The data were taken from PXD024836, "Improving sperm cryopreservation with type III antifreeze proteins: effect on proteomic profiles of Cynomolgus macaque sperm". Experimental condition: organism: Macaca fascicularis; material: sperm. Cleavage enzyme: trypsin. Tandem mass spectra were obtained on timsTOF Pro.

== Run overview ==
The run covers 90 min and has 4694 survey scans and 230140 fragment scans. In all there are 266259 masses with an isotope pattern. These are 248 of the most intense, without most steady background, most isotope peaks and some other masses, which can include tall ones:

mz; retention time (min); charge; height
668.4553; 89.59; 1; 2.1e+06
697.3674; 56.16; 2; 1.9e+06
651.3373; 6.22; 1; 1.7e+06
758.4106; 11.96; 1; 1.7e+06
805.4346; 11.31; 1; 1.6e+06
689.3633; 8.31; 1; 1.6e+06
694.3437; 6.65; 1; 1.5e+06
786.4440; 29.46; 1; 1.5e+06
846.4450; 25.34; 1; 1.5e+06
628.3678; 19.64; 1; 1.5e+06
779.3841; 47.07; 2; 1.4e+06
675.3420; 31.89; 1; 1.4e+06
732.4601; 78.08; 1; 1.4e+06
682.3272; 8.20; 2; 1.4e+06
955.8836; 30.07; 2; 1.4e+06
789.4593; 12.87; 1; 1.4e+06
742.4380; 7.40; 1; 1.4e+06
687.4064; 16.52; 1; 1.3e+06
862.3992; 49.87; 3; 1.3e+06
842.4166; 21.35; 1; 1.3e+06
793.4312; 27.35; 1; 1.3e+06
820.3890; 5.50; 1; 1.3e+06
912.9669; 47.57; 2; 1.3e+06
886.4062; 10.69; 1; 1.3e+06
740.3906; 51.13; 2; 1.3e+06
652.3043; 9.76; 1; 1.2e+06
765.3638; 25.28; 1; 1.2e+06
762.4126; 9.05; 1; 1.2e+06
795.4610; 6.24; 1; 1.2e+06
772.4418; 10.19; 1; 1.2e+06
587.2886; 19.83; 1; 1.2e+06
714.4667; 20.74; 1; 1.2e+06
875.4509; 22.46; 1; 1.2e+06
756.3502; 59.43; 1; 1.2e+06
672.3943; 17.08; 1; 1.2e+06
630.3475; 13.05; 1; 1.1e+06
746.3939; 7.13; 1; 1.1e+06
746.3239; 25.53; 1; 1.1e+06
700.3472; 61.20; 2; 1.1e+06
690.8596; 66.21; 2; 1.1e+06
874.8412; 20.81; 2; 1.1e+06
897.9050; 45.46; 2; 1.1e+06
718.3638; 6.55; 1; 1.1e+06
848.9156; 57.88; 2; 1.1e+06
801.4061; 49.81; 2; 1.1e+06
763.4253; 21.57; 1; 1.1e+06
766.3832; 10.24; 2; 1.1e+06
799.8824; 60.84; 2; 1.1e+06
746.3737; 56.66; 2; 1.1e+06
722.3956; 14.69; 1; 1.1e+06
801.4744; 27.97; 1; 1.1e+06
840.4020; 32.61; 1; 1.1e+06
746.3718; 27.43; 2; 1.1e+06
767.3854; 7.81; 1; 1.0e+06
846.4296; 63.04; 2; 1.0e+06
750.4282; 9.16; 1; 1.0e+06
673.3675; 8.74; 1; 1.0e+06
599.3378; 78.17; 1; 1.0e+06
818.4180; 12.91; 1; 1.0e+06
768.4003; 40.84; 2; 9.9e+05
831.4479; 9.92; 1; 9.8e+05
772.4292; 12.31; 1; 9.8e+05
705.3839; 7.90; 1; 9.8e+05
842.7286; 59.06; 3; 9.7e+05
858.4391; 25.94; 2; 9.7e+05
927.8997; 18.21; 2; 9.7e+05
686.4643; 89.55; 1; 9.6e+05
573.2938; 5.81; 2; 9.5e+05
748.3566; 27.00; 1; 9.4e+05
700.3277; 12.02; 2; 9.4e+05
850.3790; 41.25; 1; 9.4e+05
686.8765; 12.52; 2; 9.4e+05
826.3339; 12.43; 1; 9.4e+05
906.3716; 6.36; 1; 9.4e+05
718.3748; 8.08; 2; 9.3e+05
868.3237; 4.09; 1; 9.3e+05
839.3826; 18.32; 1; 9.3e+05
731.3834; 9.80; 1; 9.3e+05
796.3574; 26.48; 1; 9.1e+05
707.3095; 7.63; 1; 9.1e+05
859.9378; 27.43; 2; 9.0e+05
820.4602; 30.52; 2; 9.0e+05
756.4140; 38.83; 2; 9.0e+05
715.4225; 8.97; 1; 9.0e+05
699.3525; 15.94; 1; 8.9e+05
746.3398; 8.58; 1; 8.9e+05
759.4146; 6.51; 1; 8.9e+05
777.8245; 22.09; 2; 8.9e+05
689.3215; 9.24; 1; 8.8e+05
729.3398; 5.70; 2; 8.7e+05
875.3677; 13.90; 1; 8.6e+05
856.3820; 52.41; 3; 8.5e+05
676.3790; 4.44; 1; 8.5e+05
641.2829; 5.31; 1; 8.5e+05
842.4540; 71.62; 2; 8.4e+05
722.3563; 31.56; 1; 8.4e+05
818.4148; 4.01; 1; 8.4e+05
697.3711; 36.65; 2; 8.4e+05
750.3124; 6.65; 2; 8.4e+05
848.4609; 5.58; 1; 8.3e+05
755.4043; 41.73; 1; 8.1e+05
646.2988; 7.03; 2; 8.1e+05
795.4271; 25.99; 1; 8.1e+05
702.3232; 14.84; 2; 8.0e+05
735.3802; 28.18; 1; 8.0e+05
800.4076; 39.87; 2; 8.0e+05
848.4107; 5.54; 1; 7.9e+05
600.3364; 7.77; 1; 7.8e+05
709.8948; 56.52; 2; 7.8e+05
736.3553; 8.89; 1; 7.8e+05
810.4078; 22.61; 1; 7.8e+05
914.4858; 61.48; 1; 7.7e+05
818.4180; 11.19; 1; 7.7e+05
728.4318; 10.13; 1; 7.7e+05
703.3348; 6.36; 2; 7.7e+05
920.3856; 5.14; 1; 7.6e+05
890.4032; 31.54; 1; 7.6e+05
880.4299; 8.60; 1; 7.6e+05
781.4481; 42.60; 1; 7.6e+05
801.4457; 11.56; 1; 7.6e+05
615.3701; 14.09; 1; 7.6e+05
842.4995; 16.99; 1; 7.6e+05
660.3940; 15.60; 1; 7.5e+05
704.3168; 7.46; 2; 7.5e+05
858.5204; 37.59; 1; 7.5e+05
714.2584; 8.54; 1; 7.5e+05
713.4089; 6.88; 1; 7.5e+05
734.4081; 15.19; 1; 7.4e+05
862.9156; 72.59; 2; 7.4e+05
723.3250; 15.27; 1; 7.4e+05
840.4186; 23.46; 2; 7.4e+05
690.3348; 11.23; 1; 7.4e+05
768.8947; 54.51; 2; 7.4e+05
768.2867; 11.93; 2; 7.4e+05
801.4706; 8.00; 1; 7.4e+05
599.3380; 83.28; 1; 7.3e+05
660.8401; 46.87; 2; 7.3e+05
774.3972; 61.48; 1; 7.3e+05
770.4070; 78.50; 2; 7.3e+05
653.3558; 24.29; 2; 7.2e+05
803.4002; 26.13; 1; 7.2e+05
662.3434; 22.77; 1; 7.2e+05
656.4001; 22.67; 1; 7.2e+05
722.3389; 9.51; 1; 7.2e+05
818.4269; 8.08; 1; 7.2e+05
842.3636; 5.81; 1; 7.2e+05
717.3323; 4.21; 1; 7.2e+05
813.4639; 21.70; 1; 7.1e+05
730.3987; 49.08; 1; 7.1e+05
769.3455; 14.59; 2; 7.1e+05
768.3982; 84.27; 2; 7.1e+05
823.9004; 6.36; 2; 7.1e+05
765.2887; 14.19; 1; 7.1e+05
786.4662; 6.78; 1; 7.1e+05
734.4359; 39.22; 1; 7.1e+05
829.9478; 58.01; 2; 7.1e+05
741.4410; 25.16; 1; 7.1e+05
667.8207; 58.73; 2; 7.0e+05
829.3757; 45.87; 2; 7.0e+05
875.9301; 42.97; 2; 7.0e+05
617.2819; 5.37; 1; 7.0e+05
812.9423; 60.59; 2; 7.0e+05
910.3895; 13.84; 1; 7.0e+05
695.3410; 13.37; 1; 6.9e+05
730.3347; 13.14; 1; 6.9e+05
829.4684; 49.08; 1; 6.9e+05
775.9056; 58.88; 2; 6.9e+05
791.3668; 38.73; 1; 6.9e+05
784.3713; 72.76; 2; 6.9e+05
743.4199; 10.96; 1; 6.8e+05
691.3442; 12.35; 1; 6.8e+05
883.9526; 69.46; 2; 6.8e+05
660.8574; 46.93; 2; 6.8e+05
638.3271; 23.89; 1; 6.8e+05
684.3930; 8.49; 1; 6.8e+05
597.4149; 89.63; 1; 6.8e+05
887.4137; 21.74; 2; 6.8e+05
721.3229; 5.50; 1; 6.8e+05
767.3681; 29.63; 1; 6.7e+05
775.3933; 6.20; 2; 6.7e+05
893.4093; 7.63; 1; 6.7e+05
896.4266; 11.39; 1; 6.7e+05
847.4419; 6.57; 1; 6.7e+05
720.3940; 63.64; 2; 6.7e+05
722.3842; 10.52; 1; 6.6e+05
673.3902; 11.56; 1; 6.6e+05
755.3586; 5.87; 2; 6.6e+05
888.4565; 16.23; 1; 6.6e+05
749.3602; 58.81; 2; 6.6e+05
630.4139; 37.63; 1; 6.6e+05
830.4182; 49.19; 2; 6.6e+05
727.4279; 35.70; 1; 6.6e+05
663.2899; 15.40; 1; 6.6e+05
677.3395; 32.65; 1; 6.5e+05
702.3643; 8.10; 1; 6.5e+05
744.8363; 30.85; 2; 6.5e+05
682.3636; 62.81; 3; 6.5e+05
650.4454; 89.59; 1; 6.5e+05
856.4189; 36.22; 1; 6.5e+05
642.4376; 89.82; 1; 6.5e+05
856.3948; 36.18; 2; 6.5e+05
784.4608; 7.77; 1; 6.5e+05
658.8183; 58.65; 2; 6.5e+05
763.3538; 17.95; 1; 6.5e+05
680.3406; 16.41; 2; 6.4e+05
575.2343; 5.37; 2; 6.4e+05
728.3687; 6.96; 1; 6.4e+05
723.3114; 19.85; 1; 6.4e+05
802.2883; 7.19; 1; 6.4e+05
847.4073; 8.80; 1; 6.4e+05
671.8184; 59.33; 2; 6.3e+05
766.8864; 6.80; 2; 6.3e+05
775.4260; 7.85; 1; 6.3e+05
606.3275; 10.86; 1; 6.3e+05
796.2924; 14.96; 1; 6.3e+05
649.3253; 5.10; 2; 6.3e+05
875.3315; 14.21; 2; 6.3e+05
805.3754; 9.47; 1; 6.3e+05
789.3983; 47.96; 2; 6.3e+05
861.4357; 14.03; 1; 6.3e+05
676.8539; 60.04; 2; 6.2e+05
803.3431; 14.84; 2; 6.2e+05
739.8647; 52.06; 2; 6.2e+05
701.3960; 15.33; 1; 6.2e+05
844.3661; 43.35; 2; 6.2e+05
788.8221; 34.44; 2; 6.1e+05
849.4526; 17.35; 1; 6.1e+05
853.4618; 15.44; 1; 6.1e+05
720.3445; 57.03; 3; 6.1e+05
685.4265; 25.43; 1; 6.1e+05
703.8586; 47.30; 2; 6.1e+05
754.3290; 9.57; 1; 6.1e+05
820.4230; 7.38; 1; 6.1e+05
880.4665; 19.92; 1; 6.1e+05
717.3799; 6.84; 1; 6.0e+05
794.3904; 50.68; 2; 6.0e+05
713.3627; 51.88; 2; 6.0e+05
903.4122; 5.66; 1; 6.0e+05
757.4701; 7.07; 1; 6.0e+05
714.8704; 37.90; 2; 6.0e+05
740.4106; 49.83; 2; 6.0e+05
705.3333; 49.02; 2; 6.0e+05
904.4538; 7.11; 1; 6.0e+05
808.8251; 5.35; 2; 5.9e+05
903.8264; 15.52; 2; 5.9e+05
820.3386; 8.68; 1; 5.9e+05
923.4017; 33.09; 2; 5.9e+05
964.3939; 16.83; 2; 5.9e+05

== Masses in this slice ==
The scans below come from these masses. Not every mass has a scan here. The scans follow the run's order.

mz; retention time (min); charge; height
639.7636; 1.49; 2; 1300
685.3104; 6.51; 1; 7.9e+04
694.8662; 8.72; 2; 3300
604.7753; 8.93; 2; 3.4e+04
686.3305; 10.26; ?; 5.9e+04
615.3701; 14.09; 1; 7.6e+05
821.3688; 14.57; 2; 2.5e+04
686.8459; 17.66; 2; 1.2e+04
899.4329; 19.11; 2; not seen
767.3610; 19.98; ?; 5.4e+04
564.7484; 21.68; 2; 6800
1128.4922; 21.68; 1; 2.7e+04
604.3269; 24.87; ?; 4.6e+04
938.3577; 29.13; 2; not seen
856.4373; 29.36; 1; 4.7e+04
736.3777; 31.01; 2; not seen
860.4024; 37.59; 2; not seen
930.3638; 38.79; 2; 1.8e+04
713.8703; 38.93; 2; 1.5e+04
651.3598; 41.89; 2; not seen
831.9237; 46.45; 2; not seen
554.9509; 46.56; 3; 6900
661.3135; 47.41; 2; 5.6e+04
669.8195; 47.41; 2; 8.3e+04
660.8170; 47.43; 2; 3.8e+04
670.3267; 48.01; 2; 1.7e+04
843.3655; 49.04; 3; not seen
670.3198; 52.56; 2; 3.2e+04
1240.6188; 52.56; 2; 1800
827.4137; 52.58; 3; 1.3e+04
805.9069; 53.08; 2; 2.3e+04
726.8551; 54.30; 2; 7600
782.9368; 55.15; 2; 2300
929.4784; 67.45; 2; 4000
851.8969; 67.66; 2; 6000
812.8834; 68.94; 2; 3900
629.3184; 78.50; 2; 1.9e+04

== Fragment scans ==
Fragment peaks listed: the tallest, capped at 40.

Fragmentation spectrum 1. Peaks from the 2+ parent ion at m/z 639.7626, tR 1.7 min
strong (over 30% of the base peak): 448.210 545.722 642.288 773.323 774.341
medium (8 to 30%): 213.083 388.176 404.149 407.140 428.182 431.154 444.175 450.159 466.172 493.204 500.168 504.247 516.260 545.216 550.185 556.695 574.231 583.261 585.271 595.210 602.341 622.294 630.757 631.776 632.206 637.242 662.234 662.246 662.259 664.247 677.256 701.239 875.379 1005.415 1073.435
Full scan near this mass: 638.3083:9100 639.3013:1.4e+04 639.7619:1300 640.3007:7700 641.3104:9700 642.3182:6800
Top candidate: STSETMGHSADR (70%); or none of these (30%)
Assigned peaks: 448.210 [y4+] | 493.204 [y9-H2O++] | 545.722 [y10++] | 585.271 [y5+] | 630.757 [prec-H2O++] | 637.242 [b6+] | 642.288 [y6+] | 773.323 [y7+] | 1073.435 [y10-NH3+]

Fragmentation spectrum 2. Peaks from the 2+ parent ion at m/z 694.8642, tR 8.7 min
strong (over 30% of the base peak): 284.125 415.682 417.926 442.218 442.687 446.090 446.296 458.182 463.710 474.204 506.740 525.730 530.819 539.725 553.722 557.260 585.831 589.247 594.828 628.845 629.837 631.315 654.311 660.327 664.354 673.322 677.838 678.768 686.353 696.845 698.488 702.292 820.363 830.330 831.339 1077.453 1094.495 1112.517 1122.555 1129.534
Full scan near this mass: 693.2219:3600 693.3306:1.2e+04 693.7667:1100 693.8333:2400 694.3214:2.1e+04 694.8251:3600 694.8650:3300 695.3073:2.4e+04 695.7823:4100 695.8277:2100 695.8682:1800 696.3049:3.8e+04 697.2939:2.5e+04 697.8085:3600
Top candidate: NSEKENQLSVIK (90%)
Assigned peaks: 415.682 [b7++] | 446.296 [y4+] | 463.710 [b8-NH3++] | 506.740 [b9-H2O++] | 585.831 [y10-NH3++] | 628.845 [y11-H2O++] | 686.353 [prec-NH3++] | 702.292 [b6+] | 1112.517 [b10-NH3+] | 1129.534 [b10+]

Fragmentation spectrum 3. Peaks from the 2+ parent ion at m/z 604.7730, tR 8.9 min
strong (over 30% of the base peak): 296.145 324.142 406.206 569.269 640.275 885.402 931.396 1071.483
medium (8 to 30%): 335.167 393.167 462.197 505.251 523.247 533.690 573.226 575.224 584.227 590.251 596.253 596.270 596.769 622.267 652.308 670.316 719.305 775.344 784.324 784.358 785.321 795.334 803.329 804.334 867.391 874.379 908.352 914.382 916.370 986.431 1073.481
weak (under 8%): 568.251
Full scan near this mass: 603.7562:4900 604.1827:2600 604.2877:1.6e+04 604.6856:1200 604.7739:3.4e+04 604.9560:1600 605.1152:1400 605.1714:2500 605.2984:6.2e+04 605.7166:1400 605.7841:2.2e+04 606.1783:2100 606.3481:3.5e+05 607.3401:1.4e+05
Top candidate: HWTNTYAGMK (99%)
Assigned peaks: 296.145 [a2+] | 324.142 [b2+] | 335.167 [y3+] | 393.167 [b6-H2O++] | 406.206 [y4+] | 569.269 [y5+] | 622.267 [b5-H2O+] | 640.275 [b5+] | 652.308 [y6-H2O+] | 670.316 [y6+] | 784.358 [y7+] | 785.321 [b6-H2O+] | 867.391 [y8-H2O+] | 874.379 [b7+] | 885.402 [y8+] | 931.396 [b8+] | 1071.483 [y9+]

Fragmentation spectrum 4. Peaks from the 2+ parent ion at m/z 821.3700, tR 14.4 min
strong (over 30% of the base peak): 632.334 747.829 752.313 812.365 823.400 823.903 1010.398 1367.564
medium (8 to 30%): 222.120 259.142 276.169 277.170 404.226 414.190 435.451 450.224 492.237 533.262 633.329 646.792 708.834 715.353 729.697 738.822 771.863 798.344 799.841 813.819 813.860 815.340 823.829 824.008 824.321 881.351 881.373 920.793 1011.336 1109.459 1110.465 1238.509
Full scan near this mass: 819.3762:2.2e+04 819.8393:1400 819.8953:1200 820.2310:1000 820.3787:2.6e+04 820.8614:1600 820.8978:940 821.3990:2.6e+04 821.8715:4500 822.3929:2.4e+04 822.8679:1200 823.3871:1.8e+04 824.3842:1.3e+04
Top candidate: FKQEVEEMEESTR (99%)
Assigned peaks: 259.142 [b2-NH3+] | 276.169 [b2+] | 404.226 [b3+] | 492.237 [y4+] | 533.262 [b4+] | 632.334 [b5+] | 738.822 [y12-H2O++] | 747.829 [y12++] | 752.313 [y6+] | 812.365 [prec-H2O++] | 881.373 [y7+] | 1010.398 [y8+] | 1109.459 [y9+] | 1110.465 [y9+ M+1] | 1238.509 [y10+]

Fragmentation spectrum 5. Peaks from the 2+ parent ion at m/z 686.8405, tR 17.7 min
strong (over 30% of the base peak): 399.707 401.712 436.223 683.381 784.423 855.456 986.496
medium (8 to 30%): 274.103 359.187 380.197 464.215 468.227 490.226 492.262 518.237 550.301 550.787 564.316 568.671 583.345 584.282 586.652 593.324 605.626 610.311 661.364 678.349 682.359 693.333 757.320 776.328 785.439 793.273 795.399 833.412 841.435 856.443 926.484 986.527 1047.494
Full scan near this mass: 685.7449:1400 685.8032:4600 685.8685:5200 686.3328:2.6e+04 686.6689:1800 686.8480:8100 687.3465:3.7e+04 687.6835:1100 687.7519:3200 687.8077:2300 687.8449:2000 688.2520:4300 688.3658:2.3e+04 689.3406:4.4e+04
Top candidate: GDTLMATTLGQHK (90%)
Assigned peaks: 274.103 [b3+] | 518.237 [b5+] | 550.301 [y10++] | 683.381 [y6+] | 784.423 [y7+] | 855.456 [y8+] | 986.496 [y9+]

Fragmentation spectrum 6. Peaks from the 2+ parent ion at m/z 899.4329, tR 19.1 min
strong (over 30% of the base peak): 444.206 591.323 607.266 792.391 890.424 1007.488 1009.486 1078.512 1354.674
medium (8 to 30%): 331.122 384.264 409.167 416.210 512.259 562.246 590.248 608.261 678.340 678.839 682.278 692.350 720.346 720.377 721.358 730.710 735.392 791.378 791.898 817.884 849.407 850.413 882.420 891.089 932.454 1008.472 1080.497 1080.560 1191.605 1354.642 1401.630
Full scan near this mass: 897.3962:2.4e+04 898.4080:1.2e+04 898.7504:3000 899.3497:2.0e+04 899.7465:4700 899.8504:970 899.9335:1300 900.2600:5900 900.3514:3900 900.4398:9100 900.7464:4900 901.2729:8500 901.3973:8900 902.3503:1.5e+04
Top candidate: DTNIYLAGTEEGHIHK (99%)
Assigned peaks: 331.122 [b3+] | 416.210 [a4+] | 444.206 [b4+] | 590.248 [b5-NH3+] | 591.323 [y5+] | 607.266 [b5+] | 720.346 [b6+] | 720.377 [y6+] | 791.378 [b7+] | 817.884 [b15-NH3++] | 849.407 [y7+] | 890.424 [prec-H2O++] | 932.454 [b9-NH3+] | 1007.488 [y9+] | 1078.512 [b10+] | 1191.605 [y11+] | 1354.674 [y12+] | 1401.630 [b13+]

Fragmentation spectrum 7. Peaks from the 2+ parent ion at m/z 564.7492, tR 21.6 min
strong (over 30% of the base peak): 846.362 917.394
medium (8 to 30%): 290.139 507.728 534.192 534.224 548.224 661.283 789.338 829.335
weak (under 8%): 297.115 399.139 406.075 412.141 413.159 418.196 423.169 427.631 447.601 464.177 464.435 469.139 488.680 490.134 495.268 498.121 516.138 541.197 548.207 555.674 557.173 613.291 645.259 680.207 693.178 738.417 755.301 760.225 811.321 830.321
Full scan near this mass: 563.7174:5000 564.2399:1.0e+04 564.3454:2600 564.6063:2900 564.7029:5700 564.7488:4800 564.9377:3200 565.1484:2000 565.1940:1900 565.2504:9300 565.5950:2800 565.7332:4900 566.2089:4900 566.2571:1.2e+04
Top candidate: NPAGQQDQDR (99%)
Assigned peaks: 290.139 [y2+] | 418.196 [y3+] | 507.728 [y9++] | 661.283 [y5+] | 789.338 [y6+] | 829.335 [y7-NH3+] | 846.362 [y7+] | 917.394 [y8+]

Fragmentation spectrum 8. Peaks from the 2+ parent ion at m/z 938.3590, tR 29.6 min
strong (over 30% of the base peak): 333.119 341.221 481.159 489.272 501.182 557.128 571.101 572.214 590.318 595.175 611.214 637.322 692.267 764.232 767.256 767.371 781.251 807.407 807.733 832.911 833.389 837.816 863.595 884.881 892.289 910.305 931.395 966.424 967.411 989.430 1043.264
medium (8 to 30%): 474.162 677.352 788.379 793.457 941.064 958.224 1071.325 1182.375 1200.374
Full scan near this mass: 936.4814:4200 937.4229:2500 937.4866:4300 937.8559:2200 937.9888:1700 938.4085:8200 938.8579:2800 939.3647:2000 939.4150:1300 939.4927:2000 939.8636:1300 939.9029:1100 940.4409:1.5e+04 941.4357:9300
Top candidate: SNMM(+15.99)DWEC(+57.02)ESTNISR (95%)
Assigned peaks: 333.119 [b3+] | 489.272 [y4+] | 590.318 [y5+] | 595.175 [b5+] | 677.352 [y6+] | 764.232 [b6-NH3+] | 781.251 [b6+] | 788.379 [y7-H2O+] | 837.816 [y13++] | 892.289 [b7-H2O+] | 910.305 [b7+] | 966.424 [y8+]

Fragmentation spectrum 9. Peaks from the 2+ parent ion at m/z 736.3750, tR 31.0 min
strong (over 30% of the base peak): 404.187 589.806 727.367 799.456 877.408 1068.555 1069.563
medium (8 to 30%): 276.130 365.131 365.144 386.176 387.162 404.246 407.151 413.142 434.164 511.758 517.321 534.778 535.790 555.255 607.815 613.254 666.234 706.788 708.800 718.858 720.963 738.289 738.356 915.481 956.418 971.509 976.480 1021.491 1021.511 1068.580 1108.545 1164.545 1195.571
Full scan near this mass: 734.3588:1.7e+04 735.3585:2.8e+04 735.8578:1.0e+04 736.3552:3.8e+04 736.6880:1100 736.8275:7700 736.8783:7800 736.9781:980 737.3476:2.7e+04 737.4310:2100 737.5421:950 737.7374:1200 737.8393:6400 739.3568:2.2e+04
Top candidate: QFQPGDGPQILGSK (90%)
Assigned peaks: 276.130 [b2+] | 386.176 [b3-H2O+] | 387.162 [b3-NH3+] | 404.187 [b3+] | 404.246 [y4+] | 517.321 [y5+] | 534.778 [y11++] | 589.806 [y12-H2O++] | 727.367 [prec-H2O++] | 799.456 [y8+] | 971.509 [y10+] | 1068.555 [y11+] | 1069.563 [y11+ M+1] | 1164.545 [b11-NH3+]

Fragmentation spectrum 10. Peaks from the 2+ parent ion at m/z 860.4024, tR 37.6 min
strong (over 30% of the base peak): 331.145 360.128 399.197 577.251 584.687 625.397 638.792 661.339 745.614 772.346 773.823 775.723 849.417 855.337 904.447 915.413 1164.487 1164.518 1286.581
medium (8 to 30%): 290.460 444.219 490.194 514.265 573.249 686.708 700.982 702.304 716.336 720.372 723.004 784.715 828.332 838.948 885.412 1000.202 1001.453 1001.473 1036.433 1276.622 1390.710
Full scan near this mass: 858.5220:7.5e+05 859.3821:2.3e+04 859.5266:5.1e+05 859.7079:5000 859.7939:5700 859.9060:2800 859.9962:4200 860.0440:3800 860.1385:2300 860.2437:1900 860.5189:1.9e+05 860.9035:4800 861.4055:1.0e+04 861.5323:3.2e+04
Top candidate: C(+57.02)AVILYDIAQC(+57.02)EHK (90%)
Assigned peaks: 331.145 [b3+] | 444.219 [b4+] | 573.249 [y4+] | 638.792 [y10++] | 720.372 [b6+] | 772.346 [y6+] | 885.412 [y7+] | 1276.622 [y10+]

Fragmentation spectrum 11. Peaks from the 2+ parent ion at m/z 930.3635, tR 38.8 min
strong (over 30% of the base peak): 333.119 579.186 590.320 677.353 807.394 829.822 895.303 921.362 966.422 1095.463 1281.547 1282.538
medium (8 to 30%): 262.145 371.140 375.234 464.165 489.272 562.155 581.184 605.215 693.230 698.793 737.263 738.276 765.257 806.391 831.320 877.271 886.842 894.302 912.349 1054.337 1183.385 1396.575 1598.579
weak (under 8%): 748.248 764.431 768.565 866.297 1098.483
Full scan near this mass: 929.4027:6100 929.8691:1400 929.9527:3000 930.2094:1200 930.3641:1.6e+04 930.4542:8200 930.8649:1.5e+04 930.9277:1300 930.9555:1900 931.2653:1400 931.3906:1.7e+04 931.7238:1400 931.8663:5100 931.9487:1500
Relative to scan 8, this peptide measures about 15.99 Da lighter. Shared peaks include that scan's b3+, y4+, y5+, y6+ and y8+. Moved by the same mass, divided by the ion's charge: that scan's b5+ to 579.186, b6+ to 765.257, b7+ to 894.302, y13++ to 829.822.
Top candidate: SNMMDWEC(+57.02)ESTNISR (99%)
Assigned peaks: 262.145 [y2+] | 333.119 [b3+] | 375.234 [y3+] | 464.165 [b4+] | 489.272 [y4+] | 562.155 [b5-NH3+] | 579.186 [b5+] | 590.320 [y5+] | 677.353 [y6+] | 698.793 [y11++] | 737.263 [a6+] | 748.248 [b6-NH3+] | 765.257 [b6+] | 806.391 [y7+] | 829.822 [y13++] | 877.271 [b7-NH3+] | 886.842 [y14++] | 894.302 [b7+] | 895.303 [b7+ M+1] | 921.362 [prec-H2O++] | 966.422 [y8+] | 1054.337 [b8+] | 1095.463 [y9+] | 1183.385 [b9+] | 1281.547 [y10+] | 1396.575 [y11+] | 1598.579 [b13+]

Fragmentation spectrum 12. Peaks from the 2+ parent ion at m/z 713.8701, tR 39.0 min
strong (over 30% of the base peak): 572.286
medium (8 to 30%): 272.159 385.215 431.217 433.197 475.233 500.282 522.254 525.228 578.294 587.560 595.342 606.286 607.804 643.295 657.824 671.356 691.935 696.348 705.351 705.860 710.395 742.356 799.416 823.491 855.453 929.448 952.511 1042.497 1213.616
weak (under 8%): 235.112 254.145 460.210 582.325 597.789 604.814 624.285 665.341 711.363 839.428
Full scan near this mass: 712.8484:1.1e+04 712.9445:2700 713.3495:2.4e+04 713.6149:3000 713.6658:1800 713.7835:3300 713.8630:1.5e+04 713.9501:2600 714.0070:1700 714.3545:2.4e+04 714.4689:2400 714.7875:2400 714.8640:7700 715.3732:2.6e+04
Top candidate: LTGLNEQVPHYR (99%)
Assigned peaks: 254.145 [b3-H2O+] | 272.159 [b3+] | 475.233 [y3+] | 572.286 [y4+] | 578.294 [y9++] | 597.789 [y10-H2O++] | 671.356 [y5+] | 705.351 [prec-NH3++] | 799.416 [y6+] | 855.453 [b8+] | 952.511 [b9+] | 1042.497 [y8+]

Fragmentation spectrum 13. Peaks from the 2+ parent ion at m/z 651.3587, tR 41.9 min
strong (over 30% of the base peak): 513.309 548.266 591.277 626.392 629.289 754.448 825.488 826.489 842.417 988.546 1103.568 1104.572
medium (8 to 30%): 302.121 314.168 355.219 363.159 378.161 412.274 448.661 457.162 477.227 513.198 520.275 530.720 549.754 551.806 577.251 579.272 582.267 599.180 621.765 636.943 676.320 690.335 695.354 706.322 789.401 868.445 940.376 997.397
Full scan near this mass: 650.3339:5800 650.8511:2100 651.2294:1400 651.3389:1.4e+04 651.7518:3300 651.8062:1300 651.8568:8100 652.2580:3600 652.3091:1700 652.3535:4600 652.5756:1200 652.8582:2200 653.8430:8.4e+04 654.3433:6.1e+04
Top candidate: VVDYAQLIQPR (99%)
Assigned peaks: 314.168 [b3+] | 363.159 [internal-YAQ] | 378.161 [internal-VDY] | 477.227 [b4+] | 513.309 [y4+] | 548.266 [b5+] | 626.392 [y5+] | 676.320 [b6+] | 754.448 [y6+] | 789.401 [b7+] | 825.488 [y7+] | 988.546 [y8+] | 1103.568 [y9+]

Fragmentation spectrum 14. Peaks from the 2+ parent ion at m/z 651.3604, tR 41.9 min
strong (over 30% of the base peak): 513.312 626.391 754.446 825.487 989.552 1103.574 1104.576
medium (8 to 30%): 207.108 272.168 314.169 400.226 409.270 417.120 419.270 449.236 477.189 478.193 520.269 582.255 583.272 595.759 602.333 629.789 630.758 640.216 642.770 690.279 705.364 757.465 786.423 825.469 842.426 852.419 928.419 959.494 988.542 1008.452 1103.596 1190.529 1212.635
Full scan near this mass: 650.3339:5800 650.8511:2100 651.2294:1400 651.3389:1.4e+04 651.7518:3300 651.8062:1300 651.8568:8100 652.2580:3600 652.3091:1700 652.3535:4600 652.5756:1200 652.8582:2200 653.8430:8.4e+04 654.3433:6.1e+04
Same precursor as scan 13 and at about the same time. The peaks in common include scan 13's b3+, y4+, y5+, y6+, y7+, y8+ and y9+.
Top candidate: VVDYAQLIQPR (99%)
Assigned peaks: 272.168 [y2+] | 314.169 [b3+] | 400.226 [y3+] | 513.312 [y4+] | 626.391 [y5+] | 754.446 [y6+] | 825.487 [y7+] | 988.542 [y8+] | 1103.574 [y9+]

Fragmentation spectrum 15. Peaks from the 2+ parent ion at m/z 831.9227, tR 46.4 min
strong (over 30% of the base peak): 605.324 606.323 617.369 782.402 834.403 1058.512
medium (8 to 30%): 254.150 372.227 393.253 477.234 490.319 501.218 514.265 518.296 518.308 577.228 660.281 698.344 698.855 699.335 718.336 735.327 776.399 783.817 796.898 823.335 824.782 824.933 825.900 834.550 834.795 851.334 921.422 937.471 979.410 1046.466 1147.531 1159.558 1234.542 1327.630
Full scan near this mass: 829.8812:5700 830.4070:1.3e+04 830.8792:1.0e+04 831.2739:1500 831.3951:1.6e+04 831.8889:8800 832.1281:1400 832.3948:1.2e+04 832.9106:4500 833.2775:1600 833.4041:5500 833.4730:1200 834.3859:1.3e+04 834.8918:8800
Top candidate: APVHIVYYDPDVFK (90%)
Assigned peaks: 393.253 [y3+] | 518.308 [b5+] | 605.324 [y5+] | 617.369 [b6+] | 698.344 [y11++] | 1046.466 [y8+] | 1058.512 [b9+]

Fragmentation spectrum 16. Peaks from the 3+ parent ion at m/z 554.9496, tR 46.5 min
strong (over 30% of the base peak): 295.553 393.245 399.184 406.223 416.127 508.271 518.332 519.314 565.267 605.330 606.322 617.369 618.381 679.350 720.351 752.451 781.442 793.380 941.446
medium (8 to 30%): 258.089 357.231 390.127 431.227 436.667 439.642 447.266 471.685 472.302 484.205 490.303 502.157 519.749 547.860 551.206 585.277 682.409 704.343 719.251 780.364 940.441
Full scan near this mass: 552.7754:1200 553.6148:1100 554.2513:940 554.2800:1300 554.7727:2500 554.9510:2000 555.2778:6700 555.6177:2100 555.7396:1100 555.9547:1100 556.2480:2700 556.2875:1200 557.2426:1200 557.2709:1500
The same neutral mass as scan 15, in a different charge state and at about the same time. Recurring here: scan 15's b6+, y3+ and y5+.
Top candidate: APVHIVYYDPDVFK (90%)
Assigned peaks: 393.245 [y3+] | 447.266 [internal-PVHI] | 508.271 [y4+] | 605.330 [y5+] | 617.369 [b6+] | 720.351 [y6+]

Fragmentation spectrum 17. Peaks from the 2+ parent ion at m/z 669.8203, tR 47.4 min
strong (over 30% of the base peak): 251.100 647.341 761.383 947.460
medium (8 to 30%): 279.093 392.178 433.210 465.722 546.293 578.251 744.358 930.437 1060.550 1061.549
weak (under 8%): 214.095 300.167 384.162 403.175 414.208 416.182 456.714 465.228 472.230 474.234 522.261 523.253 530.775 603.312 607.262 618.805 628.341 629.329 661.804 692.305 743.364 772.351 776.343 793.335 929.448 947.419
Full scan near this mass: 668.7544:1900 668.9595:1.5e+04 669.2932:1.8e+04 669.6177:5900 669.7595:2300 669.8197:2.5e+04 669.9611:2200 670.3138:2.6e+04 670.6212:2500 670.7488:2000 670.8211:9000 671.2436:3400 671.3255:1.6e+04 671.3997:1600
Top candidate: DYIWNTLNSGR (99%)
Assigned peaks: 251.100 [a2+] | 279.093 [b2+] | 300.167 [internal-IW] | 392.178 [b3+] | 414.208 [internal-IWN] | 416.182 [y4-NH3+] | 433.210 [y4+] | 465.228 [y8-H2O++] | 465.722 [y8-NH3++] | 474.234 [y8++] | 522.261 [y9-NH3++] | 530.775 [y9++] | 546.293 [y5+] | 578.251 [b4+] | 629.329 [y6-H2O+] | 647.341 [y6+] | 692.305 [b5+] | 743.364 [y7-H2O+] | 744.358 [y7-NH3+] | 761.383 [y7+] | 793.335 [b6+] | 929.448 [y8-H2O+] | 930.437 [y8-NH3+] | 947.460 [y8+] | 1060.550 [y9+] | 1061.549 [y9+ M+1]

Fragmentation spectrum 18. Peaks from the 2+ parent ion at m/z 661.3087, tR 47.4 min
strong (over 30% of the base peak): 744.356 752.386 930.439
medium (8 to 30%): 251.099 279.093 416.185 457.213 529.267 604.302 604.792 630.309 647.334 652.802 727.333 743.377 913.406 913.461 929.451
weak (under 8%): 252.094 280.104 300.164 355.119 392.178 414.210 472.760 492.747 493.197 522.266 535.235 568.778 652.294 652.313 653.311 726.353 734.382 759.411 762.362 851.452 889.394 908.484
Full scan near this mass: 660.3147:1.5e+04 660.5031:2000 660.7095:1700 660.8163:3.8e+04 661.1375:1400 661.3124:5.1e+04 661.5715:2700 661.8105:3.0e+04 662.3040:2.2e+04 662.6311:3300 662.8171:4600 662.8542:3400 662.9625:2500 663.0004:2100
Relative to scan 17, this peptide measures about 17.02 Da lighter. Recurring here: that scan's b2+ and b3+. Shifted by that mass: that scan's y4+ to 416.185, y5+ to 529.267, y6+ to 630.309, y7+ to 744.356, y8+ to 930.439.
Top candidate: DYIWNTLN(-17.03)SGR (70%); or none of these (30%)
Assigned peaks: 251.099 [a2+] | 279.093 [b2+] | 392.178 [b3+] | 414.210 [internal-IWN] | 416.185 [y4+] | 457.213 [y8-NH3++] | 522.266 [y9++] | 529.267 [y5+] | 630.309 [y6+] | 652.313 [prec-H2O++] | 652.802 [prec-NH3++] | 726.353 [y7-H2O+] | 727.333 [y7-NH3+] | 744.356 [y7+] | 889.394 [b7-NH3+] | 913.406 [y8-NH3+] | 930.439 [y8+]

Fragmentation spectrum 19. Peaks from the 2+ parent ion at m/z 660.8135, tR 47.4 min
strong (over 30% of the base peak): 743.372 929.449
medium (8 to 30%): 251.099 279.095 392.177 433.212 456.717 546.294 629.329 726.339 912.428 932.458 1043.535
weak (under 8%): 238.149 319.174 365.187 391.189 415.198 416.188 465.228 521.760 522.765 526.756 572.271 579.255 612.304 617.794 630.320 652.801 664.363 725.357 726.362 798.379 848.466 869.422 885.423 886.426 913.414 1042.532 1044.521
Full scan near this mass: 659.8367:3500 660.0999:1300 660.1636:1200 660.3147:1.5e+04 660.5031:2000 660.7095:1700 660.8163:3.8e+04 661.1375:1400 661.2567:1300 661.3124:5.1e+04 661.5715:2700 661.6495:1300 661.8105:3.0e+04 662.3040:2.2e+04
Against scan 17, this peptide measures about 18.01 Da lighter. Recurring here: that scan's b2+, b3+, y4+ and y5+. Moved by the same mass, divided by the ion's charge: scan 17's y6+ to 629.329, y7+ to 743.372, y8+ to 929.449, y8++ to 465.228, y9+ to 1042.532.
Top candidate: DYIWNT(-18.01)LNSGR (90%)
Assigned peaks: 251.099 [a2+] | 279.095 [b2+] | 392.177 [b3+] | 415.198 [y4-H2O+] | 416.188 [y4-NH3+] | 433.212 [y4+] | 456.717 [y8-NH3++] | 465.228 [y8++] | 546.294 [y5+] | 612.304 [y6-NH3+] | 629.329 [y6+] | 725.357 [y7-H2O+] | 726.339 [y7-NH3+] | 743.372 [y7+] | 912.428 [y8-NH3+] | 929.449 [y8+] | 1042.532 [y9+] | 1043.535 [y9+ M+1]

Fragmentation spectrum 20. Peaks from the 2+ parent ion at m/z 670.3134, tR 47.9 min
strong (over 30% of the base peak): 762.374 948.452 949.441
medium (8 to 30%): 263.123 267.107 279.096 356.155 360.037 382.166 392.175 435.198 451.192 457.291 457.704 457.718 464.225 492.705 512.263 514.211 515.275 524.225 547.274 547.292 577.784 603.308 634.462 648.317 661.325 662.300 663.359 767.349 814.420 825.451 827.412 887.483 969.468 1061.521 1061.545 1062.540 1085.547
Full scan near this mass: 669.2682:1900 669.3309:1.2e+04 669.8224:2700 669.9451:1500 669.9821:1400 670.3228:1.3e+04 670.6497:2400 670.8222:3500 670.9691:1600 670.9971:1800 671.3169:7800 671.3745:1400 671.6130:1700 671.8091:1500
Top candidate: none found

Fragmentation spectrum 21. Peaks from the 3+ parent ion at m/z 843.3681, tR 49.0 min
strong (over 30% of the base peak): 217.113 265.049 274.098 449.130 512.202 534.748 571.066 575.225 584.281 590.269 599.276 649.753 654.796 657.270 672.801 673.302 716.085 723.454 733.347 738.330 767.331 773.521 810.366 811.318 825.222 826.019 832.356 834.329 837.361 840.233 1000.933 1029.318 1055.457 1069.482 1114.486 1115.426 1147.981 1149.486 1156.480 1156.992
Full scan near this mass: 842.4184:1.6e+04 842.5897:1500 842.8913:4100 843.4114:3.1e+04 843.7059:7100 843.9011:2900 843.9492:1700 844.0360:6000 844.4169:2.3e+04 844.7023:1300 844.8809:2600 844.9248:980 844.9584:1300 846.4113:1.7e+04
Top candidate: FHLGEPEASTQFMTQNYQDSPT (85%); or none of these (15%)
Assigned peaks: 217.113 [y2+] | 584.281 [b5+] | 590.269 [b11-H2O++] | 599.276 [b11++] | 672.801 [b12++] | 738.330 [b13++] | 810.366 [b7+] | 837.361 [prec-H2O+++] | 1055.457 [b18++] | 1069.482 [b10+] | 1147.981 [b20-NH3++] | 1156.480 [b20++]

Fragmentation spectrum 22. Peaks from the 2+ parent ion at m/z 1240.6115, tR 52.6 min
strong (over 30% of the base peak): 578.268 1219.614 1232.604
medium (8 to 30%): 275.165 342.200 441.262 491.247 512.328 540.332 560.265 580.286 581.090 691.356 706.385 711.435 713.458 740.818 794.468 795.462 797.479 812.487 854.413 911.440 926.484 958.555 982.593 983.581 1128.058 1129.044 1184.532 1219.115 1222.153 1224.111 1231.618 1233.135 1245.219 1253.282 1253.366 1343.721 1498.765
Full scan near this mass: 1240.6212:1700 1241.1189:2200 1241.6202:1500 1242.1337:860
Top candidate: IIDVVK(+43.01)TGIEQGSDAGYLSESQK (85%); or none of these (15%)
Assigned peaks: 275.165 [y2+] | 342.200 [b3+] | 441.262 [b4+] | 491.247 [y4+] | 540.332 [b5+] | 560.265 [y5-H2O+] | 578.268 [y5+] | 691.356 [y6+] | 711.435 [b6+] | 740.818 [y14-H2O++] | 794.468 [b7-H2O+] | 795.462 [b7-NH3+] | 812.487 [b7+] | 854.413 [y7+] | 911.440 [y8+] | 982.593 [b9+] | 1184.532 [y11+] | 1231.618 [prec-H2O++] | 1498.765 [b14+]

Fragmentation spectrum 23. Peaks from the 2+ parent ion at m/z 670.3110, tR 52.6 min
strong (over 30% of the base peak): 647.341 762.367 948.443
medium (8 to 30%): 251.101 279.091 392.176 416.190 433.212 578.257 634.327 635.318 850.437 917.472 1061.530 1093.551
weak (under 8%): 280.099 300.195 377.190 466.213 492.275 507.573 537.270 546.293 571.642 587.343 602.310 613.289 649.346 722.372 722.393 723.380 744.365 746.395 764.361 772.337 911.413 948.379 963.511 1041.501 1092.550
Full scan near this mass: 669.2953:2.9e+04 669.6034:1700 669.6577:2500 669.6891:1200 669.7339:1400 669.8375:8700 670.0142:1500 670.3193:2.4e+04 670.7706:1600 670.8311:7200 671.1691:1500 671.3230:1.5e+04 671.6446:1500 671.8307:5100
Compared with scan 17, this peptide measures about 0.98 Da heavier. Recurring here: that scan's b2+, b3+, b4+, y4+, y5+ and y6+. Moved by the same mass: scan 17's y7+ to 762.367, y8+ to 948.443, y9+ to 1061.530.
Top candidate: DYIWN(+0.98)TLNSGR (99%)
Assigned peaks: 251.101 [a2+] | 279.091 [b2+] | 392.176 [b3+] | 416.190 [y4-NH3+] | 433.212 [y4+] | 466.213 [y8-NH3++] | 546.293 [y5+] | 578.257 [b4+] | 647.341 [y6+] | 744.365 [y7-H2O+] | 762.367 [y7+] | 948.443 [y8+] | 1061.530 [y9+]

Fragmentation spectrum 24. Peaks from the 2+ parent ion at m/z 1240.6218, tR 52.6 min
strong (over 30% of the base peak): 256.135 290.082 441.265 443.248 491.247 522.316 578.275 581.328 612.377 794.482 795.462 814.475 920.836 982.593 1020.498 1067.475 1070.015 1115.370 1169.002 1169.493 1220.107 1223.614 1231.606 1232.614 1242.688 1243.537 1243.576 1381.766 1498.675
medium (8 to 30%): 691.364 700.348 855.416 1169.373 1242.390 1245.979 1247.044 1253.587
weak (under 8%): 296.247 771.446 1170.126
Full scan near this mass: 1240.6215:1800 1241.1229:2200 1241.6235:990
Top candidate: IIDVVK(+43.01)TGIEQGSDAGYLSESQK (40%); or none of these (60%)
Assigned peaks: 441.265 [b4+] | 491.247 [y4+] | 578.275 [y5+] | 691.364 [y6+] | 794.482 [b7-H2O+] | 795.462 [b7-NH3+] | 982.593 [b9+] | 1020.498 [y19++] | 1070.015 [y20++] | 1231.606 [prec-H2O++] | 1498.675 [y14+]

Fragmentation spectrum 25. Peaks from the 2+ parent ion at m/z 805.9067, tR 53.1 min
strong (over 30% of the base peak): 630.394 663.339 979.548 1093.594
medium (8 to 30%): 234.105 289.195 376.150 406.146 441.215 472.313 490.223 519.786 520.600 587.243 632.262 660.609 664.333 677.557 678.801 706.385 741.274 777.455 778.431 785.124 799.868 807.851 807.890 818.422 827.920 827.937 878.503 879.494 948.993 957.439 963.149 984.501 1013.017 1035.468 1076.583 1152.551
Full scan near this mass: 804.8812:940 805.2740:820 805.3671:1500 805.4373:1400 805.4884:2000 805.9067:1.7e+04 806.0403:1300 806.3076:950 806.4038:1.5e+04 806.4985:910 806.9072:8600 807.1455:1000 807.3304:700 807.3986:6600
Top candidate: GMDTINTTFGTAIIR (90%)
Assigned peaks: 630.394 [y6+] | 632.262 [b6+] | 777.455 [y7+] | 878.503 [y8+] | 979.548 [y9+] | 1093.594 [y10+]

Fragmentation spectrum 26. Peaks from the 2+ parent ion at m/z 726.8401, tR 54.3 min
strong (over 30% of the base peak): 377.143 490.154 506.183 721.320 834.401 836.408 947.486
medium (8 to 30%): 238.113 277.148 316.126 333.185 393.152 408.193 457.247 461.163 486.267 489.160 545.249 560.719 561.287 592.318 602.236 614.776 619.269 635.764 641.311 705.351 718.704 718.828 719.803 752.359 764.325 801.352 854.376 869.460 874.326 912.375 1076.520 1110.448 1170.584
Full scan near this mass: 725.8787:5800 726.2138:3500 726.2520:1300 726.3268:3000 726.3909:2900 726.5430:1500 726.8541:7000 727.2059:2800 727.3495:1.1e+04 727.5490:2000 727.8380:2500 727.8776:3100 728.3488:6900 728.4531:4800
Top candidate: NDFELLC(+57.02)LDGTR (90%)
Assigned peaks: 333.185 [y3+] | 377.143 [b3+] | 489.160 [b4-NH3+] | 506.183 [b4+] | 561.287 [y5+] | 602.236 [b5-NH3+] | 619.269 [b5+] | 721.320 [y6+] | 834.401 [y7+] | 947.486 [y8+] | 1076.520 [y9+]

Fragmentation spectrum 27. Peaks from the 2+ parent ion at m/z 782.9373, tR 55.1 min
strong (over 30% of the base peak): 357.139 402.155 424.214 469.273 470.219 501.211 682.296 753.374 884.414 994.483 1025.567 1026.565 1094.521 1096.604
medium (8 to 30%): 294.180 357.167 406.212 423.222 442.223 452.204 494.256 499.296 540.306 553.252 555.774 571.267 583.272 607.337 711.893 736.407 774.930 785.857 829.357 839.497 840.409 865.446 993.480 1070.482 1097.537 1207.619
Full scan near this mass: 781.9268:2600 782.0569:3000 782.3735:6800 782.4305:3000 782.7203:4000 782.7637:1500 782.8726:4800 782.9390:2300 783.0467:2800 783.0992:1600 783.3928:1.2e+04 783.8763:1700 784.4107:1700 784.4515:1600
Top candidate: AAVNLAGENILNPLR (85%); or none of these (15%)
Assigned peaks: 469.273 [b5+] | 499.296 [y4+] | 540.306 [b6+] | 711.893 [y13++] | 839.497 [y7+] | 840.409 [b9+] | 1025.567 [y9+] | 1026.565 [y9+ M+1] | 1096.604 [y10+]

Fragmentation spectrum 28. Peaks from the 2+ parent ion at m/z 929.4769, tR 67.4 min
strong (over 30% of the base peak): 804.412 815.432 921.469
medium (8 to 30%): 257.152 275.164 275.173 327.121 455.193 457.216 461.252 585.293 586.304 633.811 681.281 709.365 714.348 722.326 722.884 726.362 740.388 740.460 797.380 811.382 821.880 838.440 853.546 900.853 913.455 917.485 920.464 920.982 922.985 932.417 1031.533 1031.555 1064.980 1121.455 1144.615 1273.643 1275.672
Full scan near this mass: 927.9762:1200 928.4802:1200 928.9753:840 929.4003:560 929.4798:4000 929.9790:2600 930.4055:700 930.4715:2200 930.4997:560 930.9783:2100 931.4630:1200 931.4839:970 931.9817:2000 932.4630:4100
Top candidate: QNTQLELNITELWQK (90%)
Assigned peaks: 275.173 [y2+] | 455.193 [b4-NH3+] | 461.252 [y3+] | 585.293 [b5+] | 714.348 [b6+] | 804.412 [y6+] | 920.982 [prec-NH3++] | 1031.555 [y8+] | 1144.615 [y9+]

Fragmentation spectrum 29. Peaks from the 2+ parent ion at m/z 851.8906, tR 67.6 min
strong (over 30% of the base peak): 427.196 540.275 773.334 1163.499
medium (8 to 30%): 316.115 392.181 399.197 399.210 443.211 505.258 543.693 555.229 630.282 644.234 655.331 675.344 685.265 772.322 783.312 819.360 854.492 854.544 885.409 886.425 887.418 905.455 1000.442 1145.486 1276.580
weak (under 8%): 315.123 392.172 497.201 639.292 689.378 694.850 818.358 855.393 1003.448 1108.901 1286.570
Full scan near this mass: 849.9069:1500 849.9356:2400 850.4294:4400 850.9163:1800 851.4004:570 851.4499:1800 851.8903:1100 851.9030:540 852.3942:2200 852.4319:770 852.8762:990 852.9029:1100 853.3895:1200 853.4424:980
Top candidate: C(+39.99)AVILYDIAQC(+57.02)EHK (35%); or none of these (65%)
Assigned peaks: 427.196 [b4+] | 443.211 [y7++] | 505.258 [internal-ILYD] | 540.275 [b5+] | 555.229 [y4-H2O+] | 630.282 [y10-NH3++] | 772.322 [y6+] | 818.358 [b7+] | 885.409 [y7+] | 1000.442 [y8+] | 1145.486 [y9-H2O+] | 1163.499 [y9+] | 1276.580 [y10+]

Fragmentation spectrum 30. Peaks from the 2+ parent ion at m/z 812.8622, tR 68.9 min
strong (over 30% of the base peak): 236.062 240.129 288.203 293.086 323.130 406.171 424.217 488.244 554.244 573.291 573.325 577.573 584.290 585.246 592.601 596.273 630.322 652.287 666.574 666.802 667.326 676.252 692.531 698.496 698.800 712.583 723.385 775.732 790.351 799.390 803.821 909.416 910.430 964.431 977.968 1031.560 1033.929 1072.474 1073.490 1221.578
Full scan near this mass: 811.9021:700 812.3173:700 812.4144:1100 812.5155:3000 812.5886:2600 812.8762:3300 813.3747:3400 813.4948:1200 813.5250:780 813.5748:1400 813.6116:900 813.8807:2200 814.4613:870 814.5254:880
Top candidate: EKPDDPLNYFLGGC(+57.02) (80%); or EKPDDPLNYFIGGC(+57.02) (5%)
These differ only by I and L, which have the same mass.
Assigned peaks, assuming the first: 236.062 [y2+] | 240.129 [b2-H2O+] | 293.086 [y3+] | 406.171 [y4+] | 585.246 [b5+] | 909.416 [b8+] | 1072.474 [b9+]

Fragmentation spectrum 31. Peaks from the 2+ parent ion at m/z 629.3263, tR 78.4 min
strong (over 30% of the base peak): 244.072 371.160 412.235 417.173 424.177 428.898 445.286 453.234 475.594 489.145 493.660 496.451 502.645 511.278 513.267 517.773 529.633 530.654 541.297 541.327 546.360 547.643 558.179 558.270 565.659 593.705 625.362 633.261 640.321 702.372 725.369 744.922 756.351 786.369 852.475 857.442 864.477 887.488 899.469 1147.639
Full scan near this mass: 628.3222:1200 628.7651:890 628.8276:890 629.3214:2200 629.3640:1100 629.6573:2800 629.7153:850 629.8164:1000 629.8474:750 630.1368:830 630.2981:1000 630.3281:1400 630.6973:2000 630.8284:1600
Top candidate: unassigned

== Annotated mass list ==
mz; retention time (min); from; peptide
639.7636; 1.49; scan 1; STSETMGHSADR (uncertain)
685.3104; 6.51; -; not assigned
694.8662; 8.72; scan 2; NSEKENQLSVIK
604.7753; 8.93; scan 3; HWTNTYAGMK
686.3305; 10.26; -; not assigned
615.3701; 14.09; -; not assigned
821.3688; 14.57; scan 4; FKQEVEEMEESTR
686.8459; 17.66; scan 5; GDTLMATTLGQHK
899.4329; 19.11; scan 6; DTNIYLAGTEEGHIHK
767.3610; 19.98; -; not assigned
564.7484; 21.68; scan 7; NPAGQQDQDR
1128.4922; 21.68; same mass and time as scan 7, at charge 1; NPAGQQDQDR
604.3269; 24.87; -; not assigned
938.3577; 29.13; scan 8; SNMM(+15.99)DWEC(+57.02)ESTNISR
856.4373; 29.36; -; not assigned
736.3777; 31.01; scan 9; QFQPGDGPQILGSK
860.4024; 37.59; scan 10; C(+57.02)AVILYDIAQC(+57.02)EHK
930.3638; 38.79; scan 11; SNMMDWEC(+57.02)ESTNISR
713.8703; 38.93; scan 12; LTGLNEQVPHYR
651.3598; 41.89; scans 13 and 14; VVDYAQLIQPR
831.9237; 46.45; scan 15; APVHIVYYDPDVFK
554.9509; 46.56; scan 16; APVHIVYYDPDVFK
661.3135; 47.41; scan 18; DYIWNTLN(-17.03)SGR (uncertain)
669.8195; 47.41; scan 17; DYIWNTLNSGR
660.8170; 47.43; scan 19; DYIWNT(-18.01)LNSGR
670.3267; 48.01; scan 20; not assigned
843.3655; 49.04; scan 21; FHLGEPEASTQFMTQNYQDSPT
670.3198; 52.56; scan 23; DYIWN(+0.98)TLNSGR
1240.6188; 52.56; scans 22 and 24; IIDVVK(+43.01)TGIEQGSDAGYLSESQK
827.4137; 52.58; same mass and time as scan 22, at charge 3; IIDVVK(+43.01)TGIEQGSDAGYLSESQK
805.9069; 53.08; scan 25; GMDTINTTFGTAIIR
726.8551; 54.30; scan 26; NDFELLC(+57.02)LDGTR
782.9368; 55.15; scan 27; AAVNLAGENILNPLR
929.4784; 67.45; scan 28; QNTQLELNITELWQK
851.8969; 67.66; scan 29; C(+39.99)AVILYDIAQC(+57.02)EHK (only a guess)
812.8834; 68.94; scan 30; EKPDDPLNYFLGGC(+57.02) (I or L uncertain)
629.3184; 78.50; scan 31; not assigned